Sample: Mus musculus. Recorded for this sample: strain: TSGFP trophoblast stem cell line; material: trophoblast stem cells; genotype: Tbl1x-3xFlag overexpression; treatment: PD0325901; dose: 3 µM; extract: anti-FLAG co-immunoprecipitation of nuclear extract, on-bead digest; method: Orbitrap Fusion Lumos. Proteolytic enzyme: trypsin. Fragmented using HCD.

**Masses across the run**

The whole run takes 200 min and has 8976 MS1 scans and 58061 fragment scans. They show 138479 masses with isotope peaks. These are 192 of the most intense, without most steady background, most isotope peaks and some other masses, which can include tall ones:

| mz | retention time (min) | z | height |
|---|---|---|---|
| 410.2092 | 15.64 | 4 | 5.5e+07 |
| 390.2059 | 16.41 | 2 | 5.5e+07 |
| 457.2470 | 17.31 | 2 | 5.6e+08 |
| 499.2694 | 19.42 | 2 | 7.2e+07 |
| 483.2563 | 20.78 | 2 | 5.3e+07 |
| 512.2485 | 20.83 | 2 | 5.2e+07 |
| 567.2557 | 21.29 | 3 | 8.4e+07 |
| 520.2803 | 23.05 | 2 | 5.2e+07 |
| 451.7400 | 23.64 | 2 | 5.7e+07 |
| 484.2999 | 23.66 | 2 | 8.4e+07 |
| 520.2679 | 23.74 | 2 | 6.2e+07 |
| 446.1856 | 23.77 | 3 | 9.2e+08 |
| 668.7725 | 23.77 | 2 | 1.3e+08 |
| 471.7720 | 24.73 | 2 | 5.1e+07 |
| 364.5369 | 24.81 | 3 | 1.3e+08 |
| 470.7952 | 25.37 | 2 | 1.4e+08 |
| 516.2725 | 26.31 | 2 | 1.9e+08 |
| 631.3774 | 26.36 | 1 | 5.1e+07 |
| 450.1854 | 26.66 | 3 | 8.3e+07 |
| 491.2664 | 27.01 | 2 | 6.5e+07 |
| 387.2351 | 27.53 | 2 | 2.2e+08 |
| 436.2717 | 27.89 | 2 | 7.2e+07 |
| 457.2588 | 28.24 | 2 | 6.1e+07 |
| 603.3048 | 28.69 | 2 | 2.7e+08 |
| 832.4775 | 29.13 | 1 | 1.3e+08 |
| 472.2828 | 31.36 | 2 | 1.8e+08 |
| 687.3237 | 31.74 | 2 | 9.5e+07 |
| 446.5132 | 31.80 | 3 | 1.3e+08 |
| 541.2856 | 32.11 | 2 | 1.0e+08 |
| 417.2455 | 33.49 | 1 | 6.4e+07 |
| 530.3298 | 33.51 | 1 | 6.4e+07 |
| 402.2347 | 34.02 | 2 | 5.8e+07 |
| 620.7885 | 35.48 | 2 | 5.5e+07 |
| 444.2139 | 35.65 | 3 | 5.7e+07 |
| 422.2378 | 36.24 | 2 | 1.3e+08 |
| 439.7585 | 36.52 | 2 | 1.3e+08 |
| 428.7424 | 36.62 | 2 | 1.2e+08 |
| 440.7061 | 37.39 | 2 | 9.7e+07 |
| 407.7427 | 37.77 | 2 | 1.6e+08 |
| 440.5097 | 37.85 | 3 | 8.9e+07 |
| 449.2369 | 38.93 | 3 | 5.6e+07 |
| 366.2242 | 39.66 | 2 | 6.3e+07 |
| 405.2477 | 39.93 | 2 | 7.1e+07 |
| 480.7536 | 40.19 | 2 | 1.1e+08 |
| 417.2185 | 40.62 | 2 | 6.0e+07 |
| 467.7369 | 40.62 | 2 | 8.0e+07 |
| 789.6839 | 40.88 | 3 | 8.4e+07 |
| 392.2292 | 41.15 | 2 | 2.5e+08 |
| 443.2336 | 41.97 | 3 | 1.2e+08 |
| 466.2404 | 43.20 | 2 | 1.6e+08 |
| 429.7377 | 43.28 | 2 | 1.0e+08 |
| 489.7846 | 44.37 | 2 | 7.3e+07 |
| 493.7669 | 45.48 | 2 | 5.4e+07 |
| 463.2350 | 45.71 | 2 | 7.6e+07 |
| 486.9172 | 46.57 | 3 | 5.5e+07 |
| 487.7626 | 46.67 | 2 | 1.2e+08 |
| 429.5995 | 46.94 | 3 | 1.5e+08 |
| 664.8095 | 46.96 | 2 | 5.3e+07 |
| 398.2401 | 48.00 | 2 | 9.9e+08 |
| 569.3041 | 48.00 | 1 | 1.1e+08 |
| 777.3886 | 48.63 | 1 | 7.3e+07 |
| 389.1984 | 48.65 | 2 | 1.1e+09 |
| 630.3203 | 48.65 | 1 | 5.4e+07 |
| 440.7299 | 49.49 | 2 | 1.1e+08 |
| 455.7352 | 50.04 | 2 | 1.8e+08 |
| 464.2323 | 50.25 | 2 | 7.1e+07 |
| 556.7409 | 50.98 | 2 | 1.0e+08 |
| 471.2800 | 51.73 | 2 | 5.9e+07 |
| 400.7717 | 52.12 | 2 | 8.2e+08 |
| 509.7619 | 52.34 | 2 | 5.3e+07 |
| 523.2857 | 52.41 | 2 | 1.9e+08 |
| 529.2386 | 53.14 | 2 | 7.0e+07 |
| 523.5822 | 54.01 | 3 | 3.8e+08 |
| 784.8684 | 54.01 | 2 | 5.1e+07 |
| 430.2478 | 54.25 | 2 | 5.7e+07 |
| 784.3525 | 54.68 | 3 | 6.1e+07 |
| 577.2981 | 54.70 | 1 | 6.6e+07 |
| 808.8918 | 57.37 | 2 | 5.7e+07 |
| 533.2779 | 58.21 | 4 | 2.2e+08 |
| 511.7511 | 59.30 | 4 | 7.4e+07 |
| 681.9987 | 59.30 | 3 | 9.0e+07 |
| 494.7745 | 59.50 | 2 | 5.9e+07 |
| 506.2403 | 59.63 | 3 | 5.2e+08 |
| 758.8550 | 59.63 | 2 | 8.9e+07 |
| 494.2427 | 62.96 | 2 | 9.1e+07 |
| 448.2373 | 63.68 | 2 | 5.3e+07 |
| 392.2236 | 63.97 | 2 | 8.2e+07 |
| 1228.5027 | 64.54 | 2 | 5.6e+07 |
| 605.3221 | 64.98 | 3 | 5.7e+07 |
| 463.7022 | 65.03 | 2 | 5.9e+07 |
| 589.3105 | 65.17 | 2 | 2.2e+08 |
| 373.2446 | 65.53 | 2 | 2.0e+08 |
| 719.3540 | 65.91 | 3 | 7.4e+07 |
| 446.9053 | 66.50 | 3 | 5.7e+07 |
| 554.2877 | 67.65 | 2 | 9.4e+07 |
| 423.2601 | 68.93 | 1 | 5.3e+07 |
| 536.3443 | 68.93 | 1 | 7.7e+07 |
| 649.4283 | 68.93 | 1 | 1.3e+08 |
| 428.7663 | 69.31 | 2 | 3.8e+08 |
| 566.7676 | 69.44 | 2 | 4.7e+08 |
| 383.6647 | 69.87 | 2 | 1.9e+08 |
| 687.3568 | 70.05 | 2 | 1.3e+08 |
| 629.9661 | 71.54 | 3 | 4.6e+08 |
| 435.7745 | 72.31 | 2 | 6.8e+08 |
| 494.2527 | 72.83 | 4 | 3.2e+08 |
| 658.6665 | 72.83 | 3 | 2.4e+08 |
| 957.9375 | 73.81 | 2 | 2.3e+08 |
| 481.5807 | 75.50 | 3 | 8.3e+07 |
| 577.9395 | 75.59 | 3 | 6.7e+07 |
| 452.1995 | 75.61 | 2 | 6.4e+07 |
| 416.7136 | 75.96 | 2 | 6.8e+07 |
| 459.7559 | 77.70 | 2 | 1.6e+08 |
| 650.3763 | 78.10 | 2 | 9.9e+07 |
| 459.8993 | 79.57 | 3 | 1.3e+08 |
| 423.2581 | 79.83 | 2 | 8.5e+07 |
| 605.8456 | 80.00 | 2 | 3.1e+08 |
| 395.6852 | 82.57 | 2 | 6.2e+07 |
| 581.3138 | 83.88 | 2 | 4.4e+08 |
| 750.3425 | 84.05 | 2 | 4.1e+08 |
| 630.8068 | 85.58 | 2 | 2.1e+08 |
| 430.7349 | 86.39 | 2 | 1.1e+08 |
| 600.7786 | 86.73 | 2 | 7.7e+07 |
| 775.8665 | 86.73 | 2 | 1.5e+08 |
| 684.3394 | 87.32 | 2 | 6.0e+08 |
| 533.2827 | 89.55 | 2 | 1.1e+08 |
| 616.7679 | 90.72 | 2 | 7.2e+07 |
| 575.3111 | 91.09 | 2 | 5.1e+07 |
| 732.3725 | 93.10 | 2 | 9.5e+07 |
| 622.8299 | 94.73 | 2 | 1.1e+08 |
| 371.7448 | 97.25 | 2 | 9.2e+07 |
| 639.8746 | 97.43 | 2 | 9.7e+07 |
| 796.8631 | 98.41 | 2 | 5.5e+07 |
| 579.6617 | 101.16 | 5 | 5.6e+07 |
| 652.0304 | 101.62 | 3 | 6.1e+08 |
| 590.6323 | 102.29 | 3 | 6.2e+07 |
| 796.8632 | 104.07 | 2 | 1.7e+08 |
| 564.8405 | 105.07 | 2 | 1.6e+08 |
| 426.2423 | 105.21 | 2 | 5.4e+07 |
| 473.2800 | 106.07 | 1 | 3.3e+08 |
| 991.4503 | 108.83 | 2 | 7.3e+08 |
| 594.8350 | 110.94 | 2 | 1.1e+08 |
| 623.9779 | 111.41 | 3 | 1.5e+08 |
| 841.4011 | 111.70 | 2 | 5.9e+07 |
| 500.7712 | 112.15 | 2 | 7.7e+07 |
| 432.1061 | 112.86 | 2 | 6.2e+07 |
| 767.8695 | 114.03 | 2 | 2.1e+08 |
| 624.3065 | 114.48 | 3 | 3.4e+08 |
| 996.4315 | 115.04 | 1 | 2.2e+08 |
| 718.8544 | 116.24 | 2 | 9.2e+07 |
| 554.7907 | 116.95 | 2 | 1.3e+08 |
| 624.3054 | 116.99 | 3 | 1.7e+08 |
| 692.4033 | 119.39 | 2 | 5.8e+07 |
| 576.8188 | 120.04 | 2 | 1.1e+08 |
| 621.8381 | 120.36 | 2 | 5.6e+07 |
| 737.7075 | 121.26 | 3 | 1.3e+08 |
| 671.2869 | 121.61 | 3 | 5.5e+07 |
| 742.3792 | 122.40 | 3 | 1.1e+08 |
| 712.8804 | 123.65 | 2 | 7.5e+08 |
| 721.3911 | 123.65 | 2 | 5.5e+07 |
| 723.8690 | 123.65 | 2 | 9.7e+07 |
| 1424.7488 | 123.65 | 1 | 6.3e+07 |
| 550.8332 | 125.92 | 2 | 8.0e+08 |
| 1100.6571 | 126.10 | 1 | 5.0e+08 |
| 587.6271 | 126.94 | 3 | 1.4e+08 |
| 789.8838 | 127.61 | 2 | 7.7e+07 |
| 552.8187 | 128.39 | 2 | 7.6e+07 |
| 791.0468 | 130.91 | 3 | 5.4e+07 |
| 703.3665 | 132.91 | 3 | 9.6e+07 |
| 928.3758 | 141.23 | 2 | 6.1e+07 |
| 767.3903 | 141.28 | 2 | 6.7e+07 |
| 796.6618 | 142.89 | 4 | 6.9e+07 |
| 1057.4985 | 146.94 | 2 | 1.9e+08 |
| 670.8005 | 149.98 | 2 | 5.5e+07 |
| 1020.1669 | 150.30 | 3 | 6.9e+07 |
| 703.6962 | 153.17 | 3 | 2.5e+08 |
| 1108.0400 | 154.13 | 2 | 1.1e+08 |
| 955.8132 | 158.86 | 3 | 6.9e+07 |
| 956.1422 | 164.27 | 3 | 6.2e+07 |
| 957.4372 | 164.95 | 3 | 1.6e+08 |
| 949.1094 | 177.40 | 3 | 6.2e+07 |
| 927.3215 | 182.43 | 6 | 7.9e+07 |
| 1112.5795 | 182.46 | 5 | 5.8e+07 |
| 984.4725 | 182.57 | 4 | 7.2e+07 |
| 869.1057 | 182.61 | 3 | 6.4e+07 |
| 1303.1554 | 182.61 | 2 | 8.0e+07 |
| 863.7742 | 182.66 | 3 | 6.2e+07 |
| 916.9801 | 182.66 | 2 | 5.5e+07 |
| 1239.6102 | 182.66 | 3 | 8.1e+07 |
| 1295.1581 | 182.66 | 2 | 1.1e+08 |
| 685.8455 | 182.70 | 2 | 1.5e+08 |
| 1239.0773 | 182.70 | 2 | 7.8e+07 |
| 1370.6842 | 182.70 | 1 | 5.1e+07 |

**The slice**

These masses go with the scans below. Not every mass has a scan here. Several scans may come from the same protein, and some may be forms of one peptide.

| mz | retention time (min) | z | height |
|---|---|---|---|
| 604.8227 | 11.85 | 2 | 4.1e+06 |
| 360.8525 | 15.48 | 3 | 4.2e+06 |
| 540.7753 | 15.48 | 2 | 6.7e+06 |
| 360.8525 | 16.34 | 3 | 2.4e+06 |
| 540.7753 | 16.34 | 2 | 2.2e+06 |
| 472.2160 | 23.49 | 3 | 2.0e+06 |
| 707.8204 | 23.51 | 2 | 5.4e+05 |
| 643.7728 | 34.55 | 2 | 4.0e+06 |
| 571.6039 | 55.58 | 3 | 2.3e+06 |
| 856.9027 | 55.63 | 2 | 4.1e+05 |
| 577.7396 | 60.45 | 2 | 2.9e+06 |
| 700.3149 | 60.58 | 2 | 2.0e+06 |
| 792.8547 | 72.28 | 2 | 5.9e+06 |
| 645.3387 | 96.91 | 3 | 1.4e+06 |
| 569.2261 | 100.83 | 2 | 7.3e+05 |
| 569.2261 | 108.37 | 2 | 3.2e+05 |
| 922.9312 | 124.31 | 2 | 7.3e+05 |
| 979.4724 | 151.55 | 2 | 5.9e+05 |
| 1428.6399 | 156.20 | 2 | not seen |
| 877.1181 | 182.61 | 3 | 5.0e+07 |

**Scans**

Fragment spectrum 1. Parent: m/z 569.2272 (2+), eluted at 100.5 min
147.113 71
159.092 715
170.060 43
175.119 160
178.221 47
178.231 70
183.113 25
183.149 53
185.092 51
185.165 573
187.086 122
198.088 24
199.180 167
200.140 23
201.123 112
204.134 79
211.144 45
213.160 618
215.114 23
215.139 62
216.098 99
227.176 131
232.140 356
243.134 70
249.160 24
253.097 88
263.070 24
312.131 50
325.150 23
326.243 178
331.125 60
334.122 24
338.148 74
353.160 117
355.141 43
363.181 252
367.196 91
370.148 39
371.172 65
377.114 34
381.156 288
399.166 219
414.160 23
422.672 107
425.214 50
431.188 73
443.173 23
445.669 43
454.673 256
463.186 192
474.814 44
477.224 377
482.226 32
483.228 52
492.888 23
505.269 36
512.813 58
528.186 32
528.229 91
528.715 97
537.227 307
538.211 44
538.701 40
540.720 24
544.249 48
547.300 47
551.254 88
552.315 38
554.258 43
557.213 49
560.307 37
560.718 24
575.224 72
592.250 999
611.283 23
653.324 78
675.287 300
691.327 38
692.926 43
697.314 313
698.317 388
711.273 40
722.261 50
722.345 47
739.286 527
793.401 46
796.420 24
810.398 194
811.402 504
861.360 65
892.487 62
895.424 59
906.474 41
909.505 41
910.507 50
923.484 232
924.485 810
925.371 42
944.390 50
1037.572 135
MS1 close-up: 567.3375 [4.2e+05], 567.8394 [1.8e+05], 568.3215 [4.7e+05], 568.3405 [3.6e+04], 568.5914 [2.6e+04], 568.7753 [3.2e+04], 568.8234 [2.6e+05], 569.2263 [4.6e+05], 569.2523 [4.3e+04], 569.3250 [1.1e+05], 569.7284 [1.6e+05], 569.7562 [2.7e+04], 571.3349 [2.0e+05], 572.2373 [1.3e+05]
Peptide call: [Gln->pyro-Glu]-QTWM[Oxidation]DNMGR 99%
From: DNA topoisomerase 2-alpha (Top2a, Q01320)
Assigned peaks: 159.092 (Imm-W), 175.119 (y1), 185.092 (a2), 215.114 (y2-NH3), 232.140 (y2), 338.148 (y6-CH4SO++), 363.181 (y3), 370.148 (y6++), 371.172 (a3), 377.114 (internal-M[Oxidation]DN), 381.156 (b3-H2O), 399.166 (b3), 431.188 (y7-CH4SO++), 454.673 (y7-NH3++), 463.186 (y7++), 477.224 (y4), 528.186 (b4-H2O), 537.227 (precursor-CH4SO++), 560.718 (precursor-NH3++), 575.224 (y5-NH3), 592.250 (y5), 675.287 (y6-CH4SO), 711.273 (b6-CH4SO), 722.261 (y6-NH3), 739.286 (y6), 925.371 (y7)
Likely co-fragmented peptide: VLLLSQDYGK, 2+, precursor 568.32. Ions: 147.113 (y1), 204.134 (y2), 213.160 (b2), 326.243 (b3), 367.196 (y3), 482.226 (y4), 697.314 (y6), 810.398 (y7), 923.484 (y8)

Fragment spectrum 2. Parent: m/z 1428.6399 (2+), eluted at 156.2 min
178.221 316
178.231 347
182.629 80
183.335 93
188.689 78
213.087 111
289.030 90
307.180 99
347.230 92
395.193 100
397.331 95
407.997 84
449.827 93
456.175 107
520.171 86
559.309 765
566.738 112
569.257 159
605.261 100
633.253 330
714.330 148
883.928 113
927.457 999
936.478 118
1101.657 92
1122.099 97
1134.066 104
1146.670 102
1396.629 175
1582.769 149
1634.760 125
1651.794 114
Peptide call: AGDM[Oxidation]ELKPFSGEDYTC[Methylthio]ITFQPDLSK picked at isotope +2 60% or none of these 40%
From: DNA topoisomerase 2-alpha (Top2a, Q01320), if the peptide is right
Assigned peaks: 347.230 (y3), 456.175 (b5-CH4SO), 520.171 (b5), 559.309 (y5), 569.257 (b6-CH4SO), 605.261 (a6), 633.253 (b6)

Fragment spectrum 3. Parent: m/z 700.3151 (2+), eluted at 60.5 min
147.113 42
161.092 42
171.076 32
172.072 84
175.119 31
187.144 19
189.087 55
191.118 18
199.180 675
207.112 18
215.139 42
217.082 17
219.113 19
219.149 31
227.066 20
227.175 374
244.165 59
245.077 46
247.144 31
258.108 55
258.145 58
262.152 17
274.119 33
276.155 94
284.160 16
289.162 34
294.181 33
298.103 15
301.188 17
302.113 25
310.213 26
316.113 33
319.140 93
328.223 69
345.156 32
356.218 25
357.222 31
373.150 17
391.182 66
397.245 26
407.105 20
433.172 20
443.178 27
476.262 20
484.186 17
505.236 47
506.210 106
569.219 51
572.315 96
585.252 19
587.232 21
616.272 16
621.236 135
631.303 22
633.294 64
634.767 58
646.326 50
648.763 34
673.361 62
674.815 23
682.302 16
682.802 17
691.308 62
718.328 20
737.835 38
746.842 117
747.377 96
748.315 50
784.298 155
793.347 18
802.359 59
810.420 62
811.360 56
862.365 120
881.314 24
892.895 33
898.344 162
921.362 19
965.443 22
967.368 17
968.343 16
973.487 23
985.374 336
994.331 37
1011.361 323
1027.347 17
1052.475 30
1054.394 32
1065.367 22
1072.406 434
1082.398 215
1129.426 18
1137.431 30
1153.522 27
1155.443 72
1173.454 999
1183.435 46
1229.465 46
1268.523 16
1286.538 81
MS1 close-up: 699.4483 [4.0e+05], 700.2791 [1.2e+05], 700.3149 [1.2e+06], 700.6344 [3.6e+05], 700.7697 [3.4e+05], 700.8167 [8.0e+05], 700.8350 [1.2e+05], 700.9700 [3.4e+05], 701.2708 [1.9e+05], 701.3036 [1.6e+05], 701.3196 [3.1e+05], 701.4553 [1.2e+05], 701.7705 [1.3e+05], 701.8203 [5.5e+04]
Peptide call: LLTSSNYDDDEK 99%
From: DNA topoisomerase 2-alpha (Top2a, Q01320) (or a close relative)
Assigned peaks: 147.113 (y1), 161.092 (internal-TS-CO), 171.076 (internal-TS-H2O), 187.144 (internal-LT-CO), 189.087 (internal-TS), 199.180 (a2), 215.139 (internal-LT), 217.082 (internal-DE-CO), 227.066 (internal-DE-H2O), 227.175 (b2), 245.077 (internal-DE), 258.145 (y2-H2O), 276.155 (y2), 310.213 (b3-H2O), 328.223 (b3), 391.182 (y3), 397.245 (b4-H2O), 484.186 (y8-H2O++), 506.210 (y4), 587.232 (y10++), 621.236 (y5), 634.767 (y11-H2O++), 691.308 (precursor-H2O++), 784.298 (y6), 881.314 (y7-NH3), 898.344 (y7), 967.368 (y8-H2O), 968.343 (y8-NH3), 985.374 (y8), 1054.394 (y9-H2O), 1072.406 (y9), 1155.443 (y10-H2O), 1173.454 (y10), 1268.523 (y11-H2O), 1286.538 (y11)

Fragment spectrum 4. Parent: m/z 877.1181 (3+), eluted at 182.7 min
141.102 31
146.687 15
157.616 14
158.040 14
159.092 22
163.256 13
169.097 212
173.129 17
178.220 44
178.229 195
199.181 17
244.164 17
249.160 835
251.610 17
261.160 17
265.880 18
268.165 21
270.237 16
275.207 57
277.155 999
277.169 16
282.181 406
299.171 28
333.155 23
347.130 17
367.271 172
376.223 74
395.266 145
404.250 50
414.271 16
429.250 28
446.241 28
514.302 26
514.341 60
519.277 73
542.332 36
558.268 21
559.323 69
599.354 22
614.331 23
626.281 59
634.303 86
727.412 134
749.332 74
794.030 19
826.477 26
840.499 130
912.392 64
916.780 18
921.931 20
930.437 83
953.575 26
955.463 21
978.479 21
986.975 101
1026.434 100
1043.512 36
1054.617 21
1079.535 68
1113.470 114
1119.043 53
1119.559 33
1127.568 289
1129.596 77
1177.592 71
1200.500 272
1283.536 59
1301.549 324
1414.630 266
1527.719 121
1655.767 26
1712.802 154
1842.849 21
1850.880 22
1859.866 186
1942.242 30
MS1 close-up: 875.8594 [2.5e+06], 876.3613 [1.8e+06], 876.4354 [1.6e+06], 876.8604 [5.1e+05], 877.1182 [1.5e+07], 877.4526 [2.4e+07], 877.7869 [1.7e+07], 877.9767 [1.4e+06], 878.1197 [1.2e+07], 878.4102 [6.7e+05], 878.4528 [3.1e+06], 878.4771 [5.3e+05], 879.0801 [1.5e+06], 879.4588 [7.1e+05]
Peptide call: IYVPALIFGQLLTSSNYDDDEKK 99%
From: DNA topoisomerase 2-alpha (Top2a, Q01320)
Assigned peaks: 141.102 (internal-PA-CO), 169.097 (internal-PA), 249.160 (a2), 261.160 (internal-IF), 268.165 (internal-VPA), 275.207 (y2), 277.155 (b2), 282.181 (internal-PAL), 299.171 (internal-GQL), 333.155 (internal-FGQ), 376.223 (b3), 395.266 (internal-PALI), 404.250 (y3), 446.241 (internal-IFGQ), 519.277 (y4), 542.332 (internal-PALIF), 599.354 (internal-PALIFG), 634.303 (y5), 749.332 (y6), 912.392 (y7), 921.931 (y16-NH3++), 930.437 (y16++), 986.975 (y17++), 1026.434 (y8), 1043.512 (y18++), 1113.470 (y9), 1119.043 (y20-NH3++), 1127.568 (y20++), 1200.500 (y10), 1283.536 (y11-H2O), 1301.549 (y11), 1414.630 (y12), 1527.719 (y13), 1655.767 (y14), 1712.802 (y15), 1842.849 (y16-NH3), 1859.866 (y16)

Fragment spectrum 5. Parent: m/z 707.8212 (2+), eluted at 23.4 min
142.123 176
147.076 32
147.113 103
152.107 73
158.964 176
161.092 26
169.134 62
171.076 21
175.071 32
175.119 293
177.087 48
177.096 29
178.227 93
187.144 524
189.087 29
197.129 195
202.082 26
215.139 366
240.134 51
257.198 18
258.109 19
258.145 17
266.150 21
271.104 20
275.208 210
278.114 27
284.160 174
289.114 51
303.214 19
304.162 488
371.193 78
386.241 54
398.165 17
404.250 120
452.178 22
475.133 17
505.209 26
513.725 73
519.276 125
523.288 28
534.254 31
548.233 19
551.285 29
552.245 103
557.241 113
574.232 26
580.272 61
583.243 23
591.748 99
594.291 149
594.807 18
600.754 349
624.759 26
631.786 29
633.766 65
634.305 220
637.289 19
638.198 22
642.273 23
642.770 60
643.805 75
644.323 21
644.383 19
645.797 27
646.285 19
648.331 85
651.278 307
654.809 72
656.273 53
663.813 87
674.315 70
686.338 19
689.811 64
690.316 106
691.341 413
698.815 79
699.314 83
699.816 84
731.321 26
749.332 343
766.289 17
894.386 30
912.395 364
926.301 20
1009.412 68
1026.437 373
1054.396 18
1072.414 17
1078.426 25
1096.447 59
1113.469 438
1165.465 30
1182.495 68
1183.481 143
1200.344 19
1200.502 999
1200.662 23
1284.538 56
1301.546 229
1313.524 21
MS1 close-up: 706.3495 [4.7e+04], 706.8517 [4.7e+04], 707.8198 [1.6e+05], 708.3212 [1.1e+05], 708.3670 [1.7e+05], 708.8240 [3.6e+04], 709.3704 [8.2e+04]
Compared with scan 4, this peptide measures about 1214.70 Da lighter. Recurring here: that scan's y4, y5, y6, y7, y8, y9, y10 and y11.
Peptide call: LTSSNYDDDEKK 99%
From: DNA topoisomerase 2-alpha (Top2a, Q01320) (or a close relative)
Assigned peaks: 147.076 (internal-SS-CO), 147.113 (y1), 161.092 (internal-TS-CO), 171.076 (internal-TS-H2O), 175.071 (internal-SS), 187.144 (a2), 189.087 (internal-TS), 197.129 (b2-H2O), 202.082 (internal-SN), 215.139 (b2), 240.134 (internal-EK-H2O), 257.198 (y2-H2O), 258.145 (internal-EK), 271.104 (internal-SSN-H2O), 275.208 (y2), 278.114 (internal-NY), 284.160 (b3-H2O), 289.114 (internal-SSN), 371.193 (b4-H2O), 386.241 (y3-H2O), 404.250 (y3), 452.178 (internal-SSNY), 475.133 (internal-DDDE), 505.209 (y8-NH3++), 513.725 (y8++), 519.276 (y4), 548.233 (y9-H2O++), 557.241 (y9++), 591.748 (y10-H2O++), 600.754 (y10++), 634.305 (y5), 642.273 (y11-H2O++), 642.770 (y11-NH3++), 651.278 (y11++), 698.815 (precursor-H2O++), 699.314 (precursor-H2O++ isotope), 699.816 (precursor-H2O++ 2nd isotope), 731.321 (y6-H2O), 749.332 (y6), 894.386 (y7-H2O), 912.395 (y7), 1009.412 (y8-NH3), 1026.437 (y8), 1096.447 (y9-NH3), 1113.469 (y9), 1182.495 (y10-H2O), 1183.481 (y10-NH3), 1200.502 (y10), 1301.546 (y11)

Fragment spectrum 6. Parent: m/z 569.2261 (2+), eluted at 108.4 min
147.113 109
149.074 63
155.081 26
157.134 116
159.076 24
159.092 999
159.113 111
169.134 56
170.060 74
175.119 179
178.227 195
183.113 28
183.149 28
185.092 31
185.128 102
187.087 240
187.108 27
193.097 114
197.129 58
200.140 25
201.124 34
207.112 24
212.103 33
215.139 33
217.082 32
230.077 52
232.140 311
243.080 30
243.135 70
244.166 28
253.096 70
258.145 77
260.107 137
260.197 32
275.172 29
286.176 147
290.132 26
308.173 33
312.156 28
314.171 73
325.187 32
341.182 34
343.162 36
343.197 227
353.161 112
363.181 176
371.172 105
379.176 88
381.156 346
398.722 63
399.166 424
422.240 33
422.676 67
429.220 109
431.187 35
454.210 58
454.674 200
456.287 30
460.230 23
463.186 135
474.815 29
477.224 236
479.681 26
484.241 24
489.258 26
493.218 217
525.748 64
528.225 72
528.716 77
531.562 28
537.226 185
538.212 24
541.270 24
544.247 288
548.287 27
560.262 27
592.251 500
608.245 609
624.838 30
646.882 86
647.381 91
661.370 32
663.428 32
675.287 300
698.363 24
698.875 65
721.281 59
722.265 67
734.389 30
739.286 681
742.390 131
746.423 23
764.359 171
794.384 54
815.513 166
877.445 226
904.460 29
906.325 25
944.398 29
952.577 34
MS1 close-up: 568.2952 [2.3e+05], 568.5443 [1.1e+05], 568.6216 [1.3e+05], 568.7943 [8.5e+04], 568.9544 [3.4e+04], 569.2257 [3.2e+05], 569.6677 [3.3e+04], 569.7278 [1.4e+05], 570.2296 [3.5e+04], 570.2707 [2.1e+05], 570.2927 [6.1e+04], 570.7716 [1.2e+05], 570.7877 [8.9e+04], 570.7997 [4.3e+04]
The same precursor as scan 1, but 8 min later. Recurring here: scan 1's b3, y1, y2, y3, y4, y5, y6 and y7++.
Peptide call: [Gln->pyro-Glu]-QTWM[Oxidation]DNMGR 55% or [Gln->pyro-Glu]-QTWMDNM[Oxidation]GR 40%
From: DNA topoisomerase 2-alpha (Top2a, Q01320)
Assigned peaks (best match): 159.092 (Imm-W), 175.119 (y1), 185.092 (a2), 230.077 (internal-DN), 232.140 (y2), 363.181 (y3), 371.172 (a3), 381.156 (b3-H2O), 399.166 (b3), 431.187 (y7-CH4SO++), 454.674 (y7-NH3++), 463.186 (y7++), 477.224 (y4), 537.226 (precursor-CH4SO++), 592.251 (y5), 675.287 (y6-CH4SO), 721.281 (y6-H2O), 722.265 (y6-NH3), 739.286 (y6)

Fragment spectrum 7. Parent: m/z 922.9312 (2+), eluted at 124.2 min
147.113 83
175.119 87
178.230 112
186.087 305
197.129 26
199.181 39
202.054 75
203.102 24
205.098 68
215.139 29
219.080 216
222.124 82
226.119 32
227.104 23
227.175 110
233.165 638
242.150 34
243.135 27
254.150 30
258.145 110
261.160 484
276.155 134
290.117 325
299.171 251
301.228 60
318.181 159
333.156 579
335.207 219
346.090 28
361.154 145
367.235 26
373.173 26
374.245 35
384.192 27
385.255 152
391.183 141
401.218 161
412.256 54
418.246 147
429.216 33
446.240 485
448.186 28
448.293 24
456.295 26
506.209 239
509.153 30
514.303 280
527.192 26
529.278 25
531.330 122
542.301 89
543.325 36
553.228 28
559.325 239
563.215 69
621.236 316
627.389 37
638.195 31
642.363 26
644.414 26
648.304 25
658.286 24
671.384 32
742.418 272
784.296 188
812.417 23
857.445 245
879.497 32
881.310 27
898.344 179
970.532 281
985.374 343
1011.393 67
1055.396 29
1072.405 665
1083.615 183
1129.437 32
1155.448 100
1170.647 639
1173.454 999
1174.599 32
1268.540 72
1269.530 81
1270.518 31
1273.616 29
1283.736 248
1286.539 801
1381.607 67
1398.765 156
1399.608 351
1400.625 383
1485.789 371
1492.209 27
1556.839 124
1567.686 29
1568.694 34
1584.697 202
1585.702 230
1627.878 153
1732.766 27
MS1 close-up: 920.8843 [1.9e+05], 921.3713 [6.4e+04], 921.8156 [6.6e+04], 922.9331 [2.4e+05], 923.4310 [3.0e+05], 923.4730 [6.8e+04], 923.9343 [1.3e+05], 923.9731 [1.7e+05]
Compared with scan 3, the neutral mass is about 445.23 Da heavier. The peaks in common include that scan's y4, y5, y6, y7, y8, y9, y10 and y11.
Peptide call: IFGQLLTSSNYDDDEK 99%
From: DNA topoisomerase 2-alpha (Top2a, Q01320) (or a close relative)
Assigned peaks: 147.113 (y1), 186.087 (internal-GQ), 197.129 (internal-LT-H2O), 199.181 (internal-LL-CO), 205.098 (internal-FG), 215.139 (internal-LT), 227.175 (internal-LL), 233.165 (a2), 242.150 (internal-QL), 258.145 (y2-H2O), 261.160 (b2), 276.155 (y2), 299.171 (internal-GQL), 318.181 (b3), 333.156 (internal-FGQ), 346.090 (internal-DDD), 373.173 (y3-H2O), 391.183 (y3), 412.256 (internal-GQLL), 418.246 (a4), 429.216 (b4-NH3), 446.240 (b4), 506.209 (y4), 509.153 (internal-YDDD), 531.330 (a5), 542.301 (b5-NH3), 559.325 (b5), 621.236 (y5), 784.296 (y6), 881.310 (y7-NH3), 898.344 (y7), 985.374 (y8), 1072.405 (y9), 1155.448 (y10-H2O), 1173.454 (y10), 1286.539 (y11), 1381.607 (y12-H2O), 1567.686 (y14-NH3), 1568.694 (y14-NH3 isotope), 1584.697 (y14), 1585.702 (y14 isotope)

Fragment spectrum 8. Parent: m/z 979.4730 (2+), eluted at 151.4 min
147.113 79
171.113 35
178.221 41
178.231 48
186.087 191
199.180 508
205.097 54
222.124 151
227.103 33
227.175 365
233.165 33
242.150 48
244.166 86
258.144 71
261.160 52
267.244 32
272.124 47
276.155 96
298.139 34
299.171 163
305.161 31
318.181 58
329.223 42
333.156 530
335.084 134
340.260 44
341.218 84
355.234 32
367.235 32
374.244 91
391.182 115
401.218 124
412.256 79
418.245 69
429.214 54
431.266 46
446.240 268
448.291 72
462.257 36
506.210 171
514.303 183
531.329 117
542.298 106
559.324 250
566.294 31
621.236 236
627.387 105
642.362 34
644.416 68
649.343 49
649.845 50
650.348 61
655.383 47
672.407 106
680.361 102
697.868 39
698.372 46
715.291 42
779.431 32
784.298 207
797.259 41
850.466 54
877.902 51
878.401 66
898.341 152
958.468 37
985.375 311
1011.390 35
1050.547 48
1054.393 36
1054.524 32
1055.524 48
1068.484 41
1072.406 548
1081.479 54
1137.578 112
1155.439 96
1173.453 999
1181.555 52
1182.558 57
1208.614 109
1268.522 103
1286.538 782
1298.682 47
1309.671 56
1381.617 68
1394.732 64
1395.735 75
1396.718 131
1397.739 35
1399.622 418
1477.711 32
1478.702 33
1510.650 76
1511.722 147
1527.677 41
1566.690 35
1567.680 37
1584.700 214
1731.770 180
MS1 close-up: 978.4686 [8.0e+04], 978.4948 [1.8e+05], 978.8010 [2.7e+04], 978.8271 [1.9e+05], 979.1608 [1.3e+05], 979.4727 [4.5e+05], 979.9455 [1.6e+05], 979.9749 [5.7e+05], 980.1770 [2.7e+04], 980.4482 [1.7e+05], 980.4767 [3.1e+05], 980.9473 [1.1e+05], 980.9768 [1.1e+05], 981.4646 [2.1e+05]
Compared with scan 7, this peptide measures about 113.08 Da heavier. The peaks in common include scan 7's y5, y6, y7, y8, y9, y10, y11 and y14. Moved by the same mass: scan 7's b2 to 374.244 (b3 here), b3 to 431.266 (b4 here), b4 to 559.324 (b5 here), b5 to 672.407 (b6 here).
Peptide call: LIFGQLLTSSNYDDDEK 99%
From: DNA topoisomerase 2-alpha (Top2a, Q01320) (or a close relative)
Assigned peaks: 147.113 (y1), 186.087 (internal-GQ), 199.180 (a2), 205.097 (internal-FG), 227.175 (b2), 233.165 (internal-IF-CO), 242.150 (internal-QL), 258.144 (y2-H2O), 261.160 (internal-IF), 276.155 (y2), 299.171 (internal-GQL), 318.181 (internal-IFG), 333.156 (internal-FGQ), 355.234 (internal-QLL), 374.244 (b3), 391.182 (y3), 412.256 (internal-GQLL), 431.266 (b4), 446.240 (internal-IFGQ), 506.210 (y4), 531.329 (a5), 542.298 (b5-NH3), 559.324 (b5), 621.236 (y5), 644.416 (a6), 655.383 (b6-NH3), 672.407 (b6), 784.298 (y6), 898.341 (y7), 985.375 (y8), 1054.393 (y9-H2O), 1072.406 (y9), 1155.439 (y10-H2O), 1173.453 (y10), 1268.522 (y11-H2O), 1286.538 (y11), 1381.617 (y12-H2O), 1399.622 (y12), 1510.650 (y13-NH3), 1527.677 (y13), 1566.690 (y14-H2O), 1567.680 (y14-NH3), 1584.700 (y14), 1731.770 (y15)

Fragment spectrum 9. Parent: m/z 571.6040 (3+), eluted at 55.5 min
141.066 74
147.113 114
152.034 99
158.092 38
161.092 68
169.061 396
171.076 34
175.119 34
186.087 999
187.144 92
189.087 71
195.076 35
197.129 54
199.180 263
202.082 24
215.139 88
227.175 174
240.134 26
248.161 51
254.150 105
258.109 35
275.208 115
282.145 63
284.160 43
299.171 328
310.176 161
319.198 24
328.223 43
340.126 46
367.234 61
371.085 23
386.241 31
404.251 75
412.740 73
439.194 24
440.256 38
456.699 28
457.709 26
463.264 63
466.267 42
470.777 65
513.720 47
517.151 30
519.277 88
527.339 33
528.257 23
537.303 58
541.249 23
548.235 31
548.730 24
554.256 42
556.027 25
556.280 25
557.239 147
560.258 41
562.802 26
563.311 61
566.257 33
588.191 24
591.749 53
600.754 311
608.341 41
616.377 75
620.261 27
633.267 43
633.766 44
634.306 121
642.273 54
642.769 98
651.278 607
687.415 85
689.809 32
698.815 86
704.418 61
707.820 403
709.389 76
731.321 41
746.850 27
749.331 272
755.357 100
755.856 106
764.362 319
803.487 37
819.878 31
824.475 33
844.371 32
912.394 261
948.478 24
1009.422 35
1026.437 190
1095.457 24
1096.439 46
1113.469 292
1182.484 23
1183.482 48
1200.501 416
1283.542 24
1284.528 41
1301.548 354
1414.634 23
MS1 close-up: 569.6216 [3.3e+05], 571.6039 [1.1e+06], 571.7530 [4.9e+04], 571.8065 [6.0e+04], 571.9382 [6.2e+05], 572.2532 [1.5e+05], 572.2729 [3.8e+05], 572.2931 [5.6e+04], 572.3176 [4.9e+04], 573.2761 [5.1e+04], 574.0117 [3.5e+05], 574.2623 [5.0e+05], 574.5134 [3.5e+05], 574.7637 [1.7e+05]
Against scan 5, this peptide measures about 298.16 Da heavier. Shared peaks include that scan's y8, y8++, y9, y9++, y10, y10++, y11 and y11++.
Peptide call: GQLLTSSNYDDDEKK 99%
From: DNA topoisomerase 2-alpha (Top2a, Q01320) (or a close relative)
Assigned peaks: 147.113 (y1), 158.092 (a2), 161.092 (internal-TS-CO), 169.061 (b2-NH3), 171.076 (internal-TS-H2O), 186.087 (b2), 187.144 (internal-LT-CO), 189.087 (internal-TS), 197.129 (internal-LT-H2O), 199.180 (internal-LL-CO), 202.082 (internal-SN), 215.139 (internal-LT), 227.175 (internal-LL), 275.208 (y2), 282.145 (b3-NH3), 299.171 (b3), 328.223 (internal-LLT), 386.241 (y3-H2O), 404.251 (y3), 456.699 (y7++), 513.720 (y8++), 519.277 (y4), 548.235 (y9-H2O++), 548.730 (y9-NH3++), 557.239 (y9++), 591.749 (y10-H2O++), 600.754 (y10++), 634.306 (y5), 642.273 (y11-H2O++), 642.769 (y11-NH3++), 651.278 (y11++), 698.815 (y12-H2O++), 707.820 (y12++), 731.321 (y6-H2O), 749.331 (y6), 755.357 (y13-H2O++), 755.856 (y13-NH3++), 764.362 (y13++), 819.878 (y14-NH3++), 912.394 (y7), 1026.437 (y8), 1095.457 (y9-H2O), 1096.439 (y9-NH3), 1113.469 (y9), 1182.484 (y10-H2O), 1183.482 (y10-NH3), 1200.501 (y10), 1283.542 (y11-H2O), 1284.528 (y11-NH3), 1301.548 (y11), 1414.634 (y12)

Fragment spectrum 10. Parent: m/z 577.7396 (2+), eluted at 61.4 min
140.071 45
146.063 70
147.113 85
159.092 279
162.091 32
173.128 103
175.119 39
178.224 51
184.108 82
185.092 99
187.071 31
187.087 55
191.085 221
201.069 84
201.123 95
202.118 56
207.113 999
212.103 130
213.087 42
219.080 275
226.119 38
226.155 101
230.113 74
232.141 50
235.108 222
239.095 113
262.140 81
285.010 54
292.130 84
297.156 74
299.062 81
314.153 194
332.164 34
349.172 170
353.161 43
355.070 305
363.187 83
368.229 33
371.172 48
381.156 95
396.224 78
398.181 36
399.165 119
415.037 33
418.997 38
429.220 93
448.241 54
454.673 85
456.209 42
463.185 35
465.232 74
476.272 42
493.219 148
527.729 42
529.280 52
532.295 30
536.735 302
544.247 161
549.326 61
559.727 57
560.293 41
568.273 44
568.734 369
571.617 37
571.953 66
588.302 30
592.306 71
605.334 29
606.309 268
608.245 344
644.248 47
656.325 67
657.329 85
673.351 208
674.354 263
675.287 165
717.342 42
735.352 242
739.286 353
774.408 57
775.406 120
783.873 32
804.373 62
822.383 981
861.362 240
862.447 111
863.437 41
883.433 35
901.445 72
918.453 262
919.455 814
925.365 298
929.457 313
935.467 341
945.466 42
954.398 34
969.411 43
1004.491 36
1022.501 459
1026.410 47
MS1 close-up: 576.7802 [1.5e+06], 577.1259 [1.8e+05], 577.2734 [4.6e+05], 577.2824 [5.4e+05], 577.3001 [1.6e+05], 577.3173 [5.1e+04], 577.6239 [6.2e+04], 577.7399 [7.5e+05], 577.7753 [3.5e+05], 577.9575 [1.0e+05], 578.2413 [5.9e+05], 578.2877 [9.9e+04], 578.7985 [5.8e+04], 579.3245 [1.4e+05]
Compared with scan 1, the neutral mass is about 17.02 Da heavier. Recurring here: scan 1's y1, y2, y6, y7 and y7++.
Peptide call: QTWMDNM[Oxidation]GR 99%
From: DNA topoisomerase 2-alpha (Top2a, Q01320)
Assigned peaks: 159.092 (Imm-W), 175.119 (y1), 202.118 (a2), 212.103 (b2-H2O), 213.087 (b2-NH3), 230.113 (b2), 232.141 (y2), 398.181 (b3-H2O), 399.165 (b3-NH3), 429.220 (y4-CH4SO), 454.673 (y7-NH3++), 463.185 (y7++), 493.219 (y4), 544.247 (y5-CH4SO), 568.734 (precursor-H2O++), 608.245 (y5), 644.248 (b5-H2O), 675.287 (y6-CH4SO), 739.286 (y6), 861.362 (y7-CH4SO), 925.365 (y7), 1026.410 (y8)

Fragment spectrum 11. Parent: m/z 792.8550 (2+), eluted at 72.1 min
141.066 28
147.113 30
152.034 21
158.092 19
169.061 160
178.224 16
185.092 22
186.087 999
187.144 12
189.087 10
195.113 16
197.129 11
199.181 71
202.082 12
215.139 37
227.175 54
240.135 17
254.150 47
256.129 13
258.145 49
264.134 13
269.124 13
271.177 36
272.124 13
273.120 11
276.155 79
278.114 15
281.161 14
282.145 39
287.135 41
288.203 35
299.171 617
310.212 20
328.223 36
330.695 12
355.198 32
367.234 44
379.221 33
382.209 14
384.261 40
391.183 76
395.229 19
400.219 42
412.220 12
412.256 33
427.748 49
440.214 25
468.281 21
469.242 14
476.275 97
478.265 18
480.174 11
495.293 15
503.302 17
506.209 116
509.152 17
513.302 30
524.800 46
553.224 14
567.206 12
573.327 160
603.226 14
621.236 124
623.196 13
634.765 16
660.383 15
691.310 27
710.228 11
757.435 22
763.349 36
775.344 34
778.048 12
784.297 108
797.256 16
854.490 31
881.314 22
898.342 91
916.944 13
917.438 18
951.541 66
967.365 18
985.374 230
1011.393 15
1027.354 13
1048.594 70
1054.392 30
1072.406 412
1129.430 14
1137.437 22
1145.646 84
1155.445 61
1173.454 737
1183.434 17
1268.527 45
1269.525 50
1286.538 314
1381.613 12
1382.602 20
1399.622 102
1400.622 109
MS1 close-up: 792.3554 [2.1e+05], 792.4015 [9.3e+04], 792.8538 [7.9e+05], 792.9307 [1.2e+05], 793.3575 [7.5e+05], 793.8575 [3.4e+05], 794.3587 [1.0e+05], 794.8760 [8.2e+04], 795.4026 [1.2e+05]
Against scan 9, this peptide measures about 128.09 Da lighter. Recurring here: that scan's b2, b3 and y1. Shifted by that mass: that scan's y3 to 276.155 (y2 here), y4 to 391.183 (y3 here), y5 to 506.209 (y4 here), y6 to 621.236 (y5 here), y7 to 784.297 (y6 here).
Peptide call: GQLLTSSNYDDDEK 99%
From: DNA topoisomerase 2-alpha (Top2a, Q01320) (or a close relative)
Assigned peaks: 147.113 (y1), 158.092 (a2), 169.061 (b2-NH3), 186.087 (b2), 187.144 (internal-LT-CO), 189.087 (internal-TS), 197.129 (internal-LT-H2O), 199.181 (internal-LL-CO), 202.082 (internal-SN), 215.139 (internal-LT), 227.175 (internal-LL), 258.145 (y2-H2O), 271.177 (a3), 276.155 (y2), 278.114 (internal-NY), 281.161 (b3-H2O), 282.145 (b3-NH3), 299.171 (b3), 310.212 (internal-LLT-H2O), 328.223 (internal-LLT), 384.261 (a4), 391.183 (y3), 395.229 (b4-NH3), 412.256 (b4), 480.174 (internal-SNYD), 495.293 (b5-H2O), 506.209 (y4), 509.152 (internal-YDDD), 513.302 (b5), 603.226 (y5-H2O), 621.236 (y5), 634.765 (y11-H2O++), 691.310 (y12-H2O++), 784.297 (y6), 881.314 (y7-NH3), 898.342 (y7), 967.365 (y8-H2O), 985.374 (y8), 1054.392 (y9-H2O), 1072.406 (y9), 1155.445 (y10-H2O), 1173.454 (y10), 1268.527 (y11-H2O), 1269.525 (y11-H2O isotope), 1286.538 (y11), 1381.613 (y12-H2O), 1382.602 (y12-NH3), 1399.622 (y12), 1400.622 (y12 isotope)

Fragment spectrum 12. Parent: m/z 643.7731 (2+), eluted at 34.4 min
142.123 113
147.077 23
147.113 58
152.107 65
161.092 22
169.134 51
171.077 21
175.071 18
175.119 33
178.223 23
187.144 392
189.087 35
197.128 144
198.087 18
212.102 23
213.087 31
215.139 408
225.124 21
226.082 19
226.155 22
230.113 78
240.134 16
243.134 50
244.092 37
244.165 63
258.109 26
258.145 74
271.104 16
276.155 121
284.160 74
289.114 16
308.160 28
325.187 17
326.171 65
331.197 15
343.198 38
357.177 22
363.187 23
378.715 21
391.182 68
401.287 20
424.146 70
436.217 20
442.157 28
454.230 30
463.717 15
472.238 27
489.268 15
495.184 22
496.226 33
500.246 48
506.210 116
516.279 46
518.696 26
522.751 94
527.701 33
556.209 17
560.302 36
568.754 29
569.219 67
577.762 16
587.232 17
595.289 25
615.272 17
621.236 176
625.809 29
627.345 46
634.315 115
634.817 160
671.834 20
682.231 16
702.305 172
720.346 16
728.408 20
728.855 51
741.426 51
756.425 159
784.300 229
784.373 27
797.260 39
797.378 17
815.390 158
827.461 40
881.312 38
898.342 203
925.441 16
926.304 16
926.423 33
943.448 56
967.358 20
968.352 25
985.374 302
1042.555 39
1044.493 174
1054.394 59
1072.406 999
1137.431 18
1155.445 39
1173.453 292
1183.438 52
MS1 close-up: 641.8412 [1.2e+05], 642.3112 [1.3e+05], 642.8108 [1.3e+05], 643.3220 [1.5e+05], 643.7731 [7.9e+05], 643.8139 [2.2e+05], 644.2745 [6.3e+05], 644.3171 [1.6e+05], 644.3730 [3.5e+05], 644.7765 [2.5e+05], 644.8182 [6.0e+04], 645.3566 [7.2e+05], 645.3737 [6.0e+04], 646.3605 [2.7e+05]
Compared with scan 3, this peptide measures about 113.08 Da lighter. Shared peaks include scan 3's y4, y5, y6, y7, y8, y9, y10 and y10++. Moved by the same mass: scan 3's b3 to 215.139 (b2 here).
Peptide call: LTSSNYDDDEK 99%
From: DNA topoisomerase 2-alpha (Top2a, Q01320) (or a close relative)
Assigned peaks: 147.077 (internal-SS-CO), 147.113 (y1), 161.092 (internal-TS-CO), 171.077 (internal-TS-H2O), 175.071 (internal-SS), 187.144 (a2), 189.087 (internal-TS), 197.128 (b2-H2O), 215.139 (b2), 258.145 (y2-H2O), 271.104 (internal-SSN-H2O), 276.155 (y2), 284.160 (b3-H2O), 289.114 (internal-SSN), 391.182 (y3), 506.210 (y4), 527.701 (y9-H2O++), 587.232 (y10++), 621.236 (y5), 784.300 (y6), 881.312 (y7-NH3), 898.342 (y7), 967.358 (y8-H2O), 968.352 (y8-NH3), 985.374 (y8), 1054.394 (y9-H2O), 1072.406 (y9), 1155.445 (y10-H2O), 1173.453 (y10)

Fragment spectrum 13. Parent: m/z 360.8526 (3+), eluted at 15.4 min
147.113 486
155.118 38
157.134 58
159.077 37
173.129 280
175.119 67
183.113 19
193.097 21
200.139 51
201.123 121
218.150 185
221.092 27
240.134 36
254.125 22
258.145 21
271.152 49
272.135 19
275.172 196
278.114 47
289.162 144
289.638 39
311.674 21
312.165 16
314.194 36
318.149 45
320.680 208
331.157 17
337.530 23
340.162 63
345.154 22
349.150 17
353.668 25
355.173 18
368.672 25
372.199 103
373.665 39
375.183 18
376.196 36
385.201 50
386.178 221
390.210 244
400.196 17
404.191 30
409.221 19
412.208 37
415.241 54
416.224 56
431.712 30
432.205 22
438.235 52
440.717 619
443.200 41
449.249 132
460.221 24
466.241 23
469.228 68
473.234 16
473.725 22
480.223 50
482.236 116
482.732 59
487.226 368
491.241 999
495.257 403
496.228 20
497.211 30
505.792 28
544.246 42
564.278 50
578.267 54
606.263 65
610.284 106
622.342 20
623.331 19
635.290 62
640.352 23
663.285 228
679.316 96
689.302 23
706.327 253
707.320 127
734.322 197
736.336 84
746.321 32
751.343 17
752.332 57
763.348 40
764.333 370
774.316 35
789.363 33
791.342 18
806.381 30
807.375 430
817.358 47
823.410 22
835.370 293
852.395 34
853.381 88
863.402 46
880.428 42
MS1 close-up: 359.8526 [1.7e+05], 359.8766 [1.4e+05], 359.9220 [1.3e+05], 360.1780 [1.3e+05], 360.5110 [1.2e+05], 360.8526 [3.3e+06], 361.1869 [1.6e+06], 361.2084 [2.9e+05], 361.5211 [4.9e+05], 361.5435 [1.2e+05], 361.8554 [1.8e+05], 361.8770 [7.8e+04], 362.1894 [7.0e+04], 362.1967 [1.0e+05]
Peptide call: VTGGRN[Deamidated]GYGAK 99%
From: DNA topoisomerase 2-alpha (Top2a, Q01320) (or a close relative)
Assigned peaks: 147.113 (y1), 159.077 (internal-TG), 173.129 (a2), 183.113 (b2-H2O), 193.097 (internal-GY-CO), 200.139 (y2-H2O), 201.123 (b2), 218.150 (y2), 221.092 (internal-GY), 240.134 (b3-H2O), 258.145 (b3), 271.152 (internal-GGR), 272.135 (internal-RN[Deamidated]), 275.172 (y3), 278.114 (internal-GYG), 349.150 (internal-GYGA), 372.199 (internal-TGGR), 375.183 (y7-NH3++), 386.178 (internal-GGRN[Deamidated]), 412.208 (y8++), 432.205 (b9++), 438.235 (y4), 440.717 (y9++), 482.236 (y10-H2O++), 482.732 (y10-NH3++), 491.241 (y10++), 495.257 (y5), 610.284 (y6), 806.381 (b8), 823.410 (y8), 863.402 (b9), 880.428 (y9)

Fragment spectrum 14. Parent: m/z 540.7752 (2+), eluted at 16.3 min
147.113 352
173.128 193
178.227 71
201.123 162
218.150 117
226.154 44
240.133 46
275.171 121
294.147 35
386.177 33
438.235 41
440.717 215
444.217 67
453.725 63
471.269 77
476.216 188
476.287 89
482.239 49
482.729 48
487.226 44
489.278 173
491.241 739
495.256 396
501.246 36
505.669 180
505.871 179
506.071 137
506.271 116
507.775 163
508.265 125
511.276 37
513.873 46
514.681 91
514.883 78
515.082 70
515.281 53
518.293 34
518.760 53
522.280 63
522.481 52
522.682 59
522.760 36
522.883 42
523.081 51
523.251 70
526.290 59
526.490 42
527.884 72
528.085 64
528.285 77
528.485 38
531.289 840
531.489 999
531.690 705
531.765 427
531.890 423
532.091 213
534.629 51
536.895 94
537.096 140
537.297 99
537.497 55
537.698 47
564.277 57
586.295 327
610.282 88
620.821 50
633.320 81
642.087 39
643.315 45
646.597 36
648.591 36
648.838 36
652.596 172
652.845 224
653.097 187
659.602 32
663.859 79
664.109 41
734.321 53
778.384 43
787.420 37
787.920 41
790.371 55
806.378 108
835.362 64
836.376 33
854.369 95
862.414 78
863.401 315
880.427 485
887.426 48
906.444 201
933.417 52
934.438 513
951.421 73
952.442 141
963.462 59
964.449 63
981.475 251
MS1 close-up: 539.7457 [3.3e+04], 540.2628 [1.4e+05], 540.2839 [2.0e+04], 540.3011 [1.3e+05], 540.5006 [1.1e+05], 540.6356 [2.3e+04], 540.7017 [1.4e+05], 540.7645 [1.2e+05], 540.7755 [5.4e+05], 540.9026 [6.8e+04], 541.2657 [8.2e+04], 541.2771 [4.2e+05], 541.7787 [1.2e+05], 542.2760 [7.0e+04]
The same neutral mass as scan 13, in a different charge state. Recurring here: scan 13's y2, y3, y4, y5, y6, y9, y9++ and y10++.
Peptide call: VTGGRN[Deamidated]GYGAK 99%
From: DNA topoisomerase 2-alpha (Top2a, Q01320) (or a close relative)
Assigned peaks: 147.113 (y1), 173.128 (a2), 201.123 (b2), 218.150 (y2), 240.133 (b3-H2O), 275.171 (y3), 386.177 (internal-GGRN[Deamidated]), 438.235 (y4), 440.717 (y9++), 471.269 (b5), 482.239 (y10-H2O++), 482.729 (y10-NH3++), 491.241 (y10++), 495.256 (y5), 531.765 (precursor-H2O++), 586.295 (b6), 610.282 (y6), 643.315 (b7), 778.384 (a8), 806.378 (b8), 863.401 (b9), 880.427 (y9), 906.444 (a10), 934.438 (b10), 963.462 (y10-H2O), 964.449 (y10-NH3), 981.475 (y10)

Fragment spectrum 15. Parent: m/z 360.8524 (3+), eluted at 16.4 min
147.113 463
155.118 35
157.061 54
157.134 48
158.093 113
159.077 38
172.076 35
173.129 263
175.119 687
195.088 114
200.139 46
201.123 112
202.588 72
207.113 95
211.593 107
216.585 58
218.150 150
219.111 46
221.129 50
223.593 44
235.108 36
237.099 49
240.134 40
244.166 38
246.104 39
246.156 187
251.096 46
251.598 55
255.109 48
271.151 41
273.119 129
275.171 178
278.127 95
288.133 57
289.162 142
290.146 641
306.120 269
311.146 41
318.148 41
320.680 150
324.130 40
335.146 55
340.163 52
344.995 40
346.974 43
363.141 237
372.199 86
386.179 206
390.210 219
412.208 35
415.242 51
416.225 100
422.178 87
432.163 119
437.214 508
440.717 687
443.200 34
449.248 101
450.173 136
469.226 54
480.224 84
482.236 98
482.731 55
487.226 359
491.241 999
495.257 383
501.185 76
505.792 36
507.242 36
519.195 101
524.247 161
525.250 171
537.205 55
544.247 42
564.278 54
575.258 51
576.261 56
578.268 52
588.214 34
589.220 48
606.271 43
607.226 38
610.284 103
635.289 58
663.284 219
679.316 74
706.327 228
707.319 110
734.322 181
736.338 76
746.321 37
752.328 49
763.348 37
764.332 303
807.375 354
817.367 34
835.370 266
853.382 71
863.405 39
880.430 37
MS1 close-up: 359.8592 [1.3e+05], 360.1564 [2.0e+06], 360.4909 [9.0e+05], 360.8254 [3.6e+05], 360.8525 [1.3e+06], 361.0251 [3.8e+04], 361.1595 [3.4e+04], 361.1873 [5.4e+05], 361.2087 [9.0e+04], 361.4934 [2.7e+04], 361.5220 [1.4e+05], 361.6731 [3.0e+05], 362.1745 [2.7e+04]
The same neutral mass as scan 14, at another charge and at about the same time. The peaks in common include scan 14's y1, y2, y3, y5, y6, y9, y9++ and y10++.
Peptide call: VTGGRN[Deamidated]GYGAK 99%
From: DNA topoisomerase 2-alpha (Top2a, Q01320) (or a close relative)
Assigned peaks: 147.113 (y1), 173.129 (a2), 200.139 (y2-H2O), 201.123 (b2), 218.150 (y2), 240.134 (b3-H2O), 271.151 (internal-GGR), 275.171 (y3), 372.199 (internal-TGGR), 386.179 (internal-GGRN[Deamidated]), 412.208 (y8++), 440.717 (y9++), 482.236 (y10-H2O++), 482.731 (y10-NH3++), 491.241 (y10++), 495.257 (y5), 610.284 (y6), 863.405 (b9), 880.430 (y9)

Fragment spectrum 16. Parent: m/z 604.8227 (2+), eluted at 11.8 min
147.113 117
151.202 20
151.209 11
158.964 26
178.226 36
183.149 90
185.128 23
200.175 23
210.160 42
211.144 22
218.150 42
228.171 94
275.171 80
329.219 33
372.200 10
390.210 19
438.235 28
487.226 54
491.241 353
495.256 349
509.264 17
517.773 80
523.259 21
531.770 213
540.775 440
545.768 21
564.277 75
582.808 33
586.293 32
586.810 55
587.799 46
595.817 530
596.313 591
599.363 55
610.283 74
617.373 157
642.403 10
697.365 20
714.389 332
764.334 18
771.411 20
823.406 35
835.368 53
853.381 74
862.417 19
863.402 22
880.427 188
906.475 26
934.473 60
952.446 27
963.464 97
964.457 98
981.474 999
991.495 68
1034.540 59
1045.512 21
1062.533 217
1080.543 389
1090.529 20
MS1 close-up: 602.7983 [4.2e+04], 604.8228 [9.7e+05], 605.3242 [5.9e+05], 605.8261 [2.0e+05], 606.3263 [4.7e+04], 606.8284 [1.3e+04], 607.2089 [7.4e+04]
Against scan 13, this peptide measures about 128.09 Da heavier. The peaks in common include that scan's y2, y3, y4, y5, y6, y8, y9 and y10++. Moved by the same mass: that scan's b2 to 329.219 (b3 here), b8 to 934.473 (b9 here), b9 to 991.495 (b10 here).
Peptide call: KVTGGRN[Deamidated]GYGAK 99%
From: DNA topoisomerase 2-alpha (Top2a, Q01320) (or a close relative)
Assigned peaks: 147.113 (y1), 200.175 (a2), 210.160 (b2-H2O), 211.144 (b2-NH3), 218.150 (y2), 228.171 (b2), 275.171 (y3), 329.219 (b3), 372.200 (internal-TGGR), 438.235 (y4), 491.241 (y10++), 495.256 (y5), 523.259 (b11-NH3++), 531.770 (b11++), 540.775 (y11++), 595.817 (precursor-H2O++), 596.313 (precursor-NH3++), 599.363 (b6), 610.283 (y6), 697.365 (b7-NH3), 714.389 (b7), 771.411 (b8), 823.406 (y8), 863.402 (y9-NH3), 880.427 (y9), 906.475 (a9), 934.473 (b9), 963.464 (y10-H2O), 964.457 (y10-NH3), 981.474 (y10), 991.495 (b10), 1034.540 (a11), 1045.512 (b11-NH3), 1062.533 (b11), 1080.543 (y11)

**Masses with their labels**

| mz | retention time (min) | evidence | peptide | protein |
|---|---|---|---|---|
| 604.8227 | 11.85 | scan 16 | KVTGGRN[Deamidated]GYGAK | Top2a (or a close relative) |
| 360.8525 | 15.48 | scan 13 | VTGGRN[Deamidated]GYGAK | Top2a (or a close relative) |
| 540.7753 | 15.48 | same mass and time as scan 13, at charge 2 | VTGGRN[Deamidated]GYGAK | Top2a (or a close relative) |
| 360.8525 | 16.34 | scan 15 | VTGGRN[Deamidated]GYGAK | Top2a (or a close relative) |
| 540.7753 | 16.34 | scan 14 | VTGGRN[Deamidated]GYGAK | Top2a (or a close relative) |
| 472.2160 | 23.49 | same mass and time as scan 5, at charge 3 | LTSSNYDDDEKK | Top2a (or a close relative) |
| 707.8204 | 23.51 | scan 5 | LTSSNYDDDEKK | Top2a (or a close relative) |
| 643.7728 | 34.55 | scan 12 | LTSSNYDDDEK | Top2a (or a close relative) |
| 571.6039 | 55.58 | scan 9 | GQLLTSSNYDDDEKK | Top2a (or a close relative) |
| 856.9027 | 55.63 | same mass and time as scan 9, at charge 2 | GQLLTSSNYDDDEKK | Top2a (or a close relative) |
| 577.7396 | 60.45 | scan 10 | QTWMDNM[Oxidation]GR | Top2a |
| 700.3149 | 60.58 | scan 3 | LLTSSNYDDDEK | Top2a (or a close relative) |
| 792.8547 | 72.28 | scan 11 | GQLLTSSNYDDDEK | Top2a (or a close relative) |
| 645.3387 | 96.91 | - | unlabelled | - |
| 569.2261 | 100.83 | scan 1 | [Gln->pyro-Glu]-QTWM[Oxidation]DNMGR | Top2a |
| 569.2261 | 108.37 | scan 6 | [Gln->pyro-Glu]-QTWM[Oxidation]DNMGR (site uncertain) | Top2a |
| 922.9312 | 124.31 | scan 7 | IFGQLLTSSNYDDDEK | Top2a (or a close relative) |
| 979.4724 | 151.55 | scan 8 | LIFGQLLTSSNYDDDEK | Top2a (or a close relative) |
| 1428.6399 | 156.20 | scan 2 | AGDM[Oxidation]ELKPFSGEDYTC[Methylthio]ITFQPDLSK picked at isotope +2 (uncertain) | Top2a, if the peptide is right |
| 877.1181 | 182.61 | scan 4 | IYVPALIFGQLLTSSNYDDDEKK | Top2a |

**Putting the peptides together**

- Scans 1, 3, 4, 5, 6, 7, 8, 9, 10, 11, 12, 13, 14, 15 and 16: 11 peptides of DNA topoisomerase 2-alpha (Top2a, Q01320). These scans cover residues 134-167 and 191-199 of its 1528 residues. 9 of the peptides could also come from a close relative. Scan 2 may belong here too.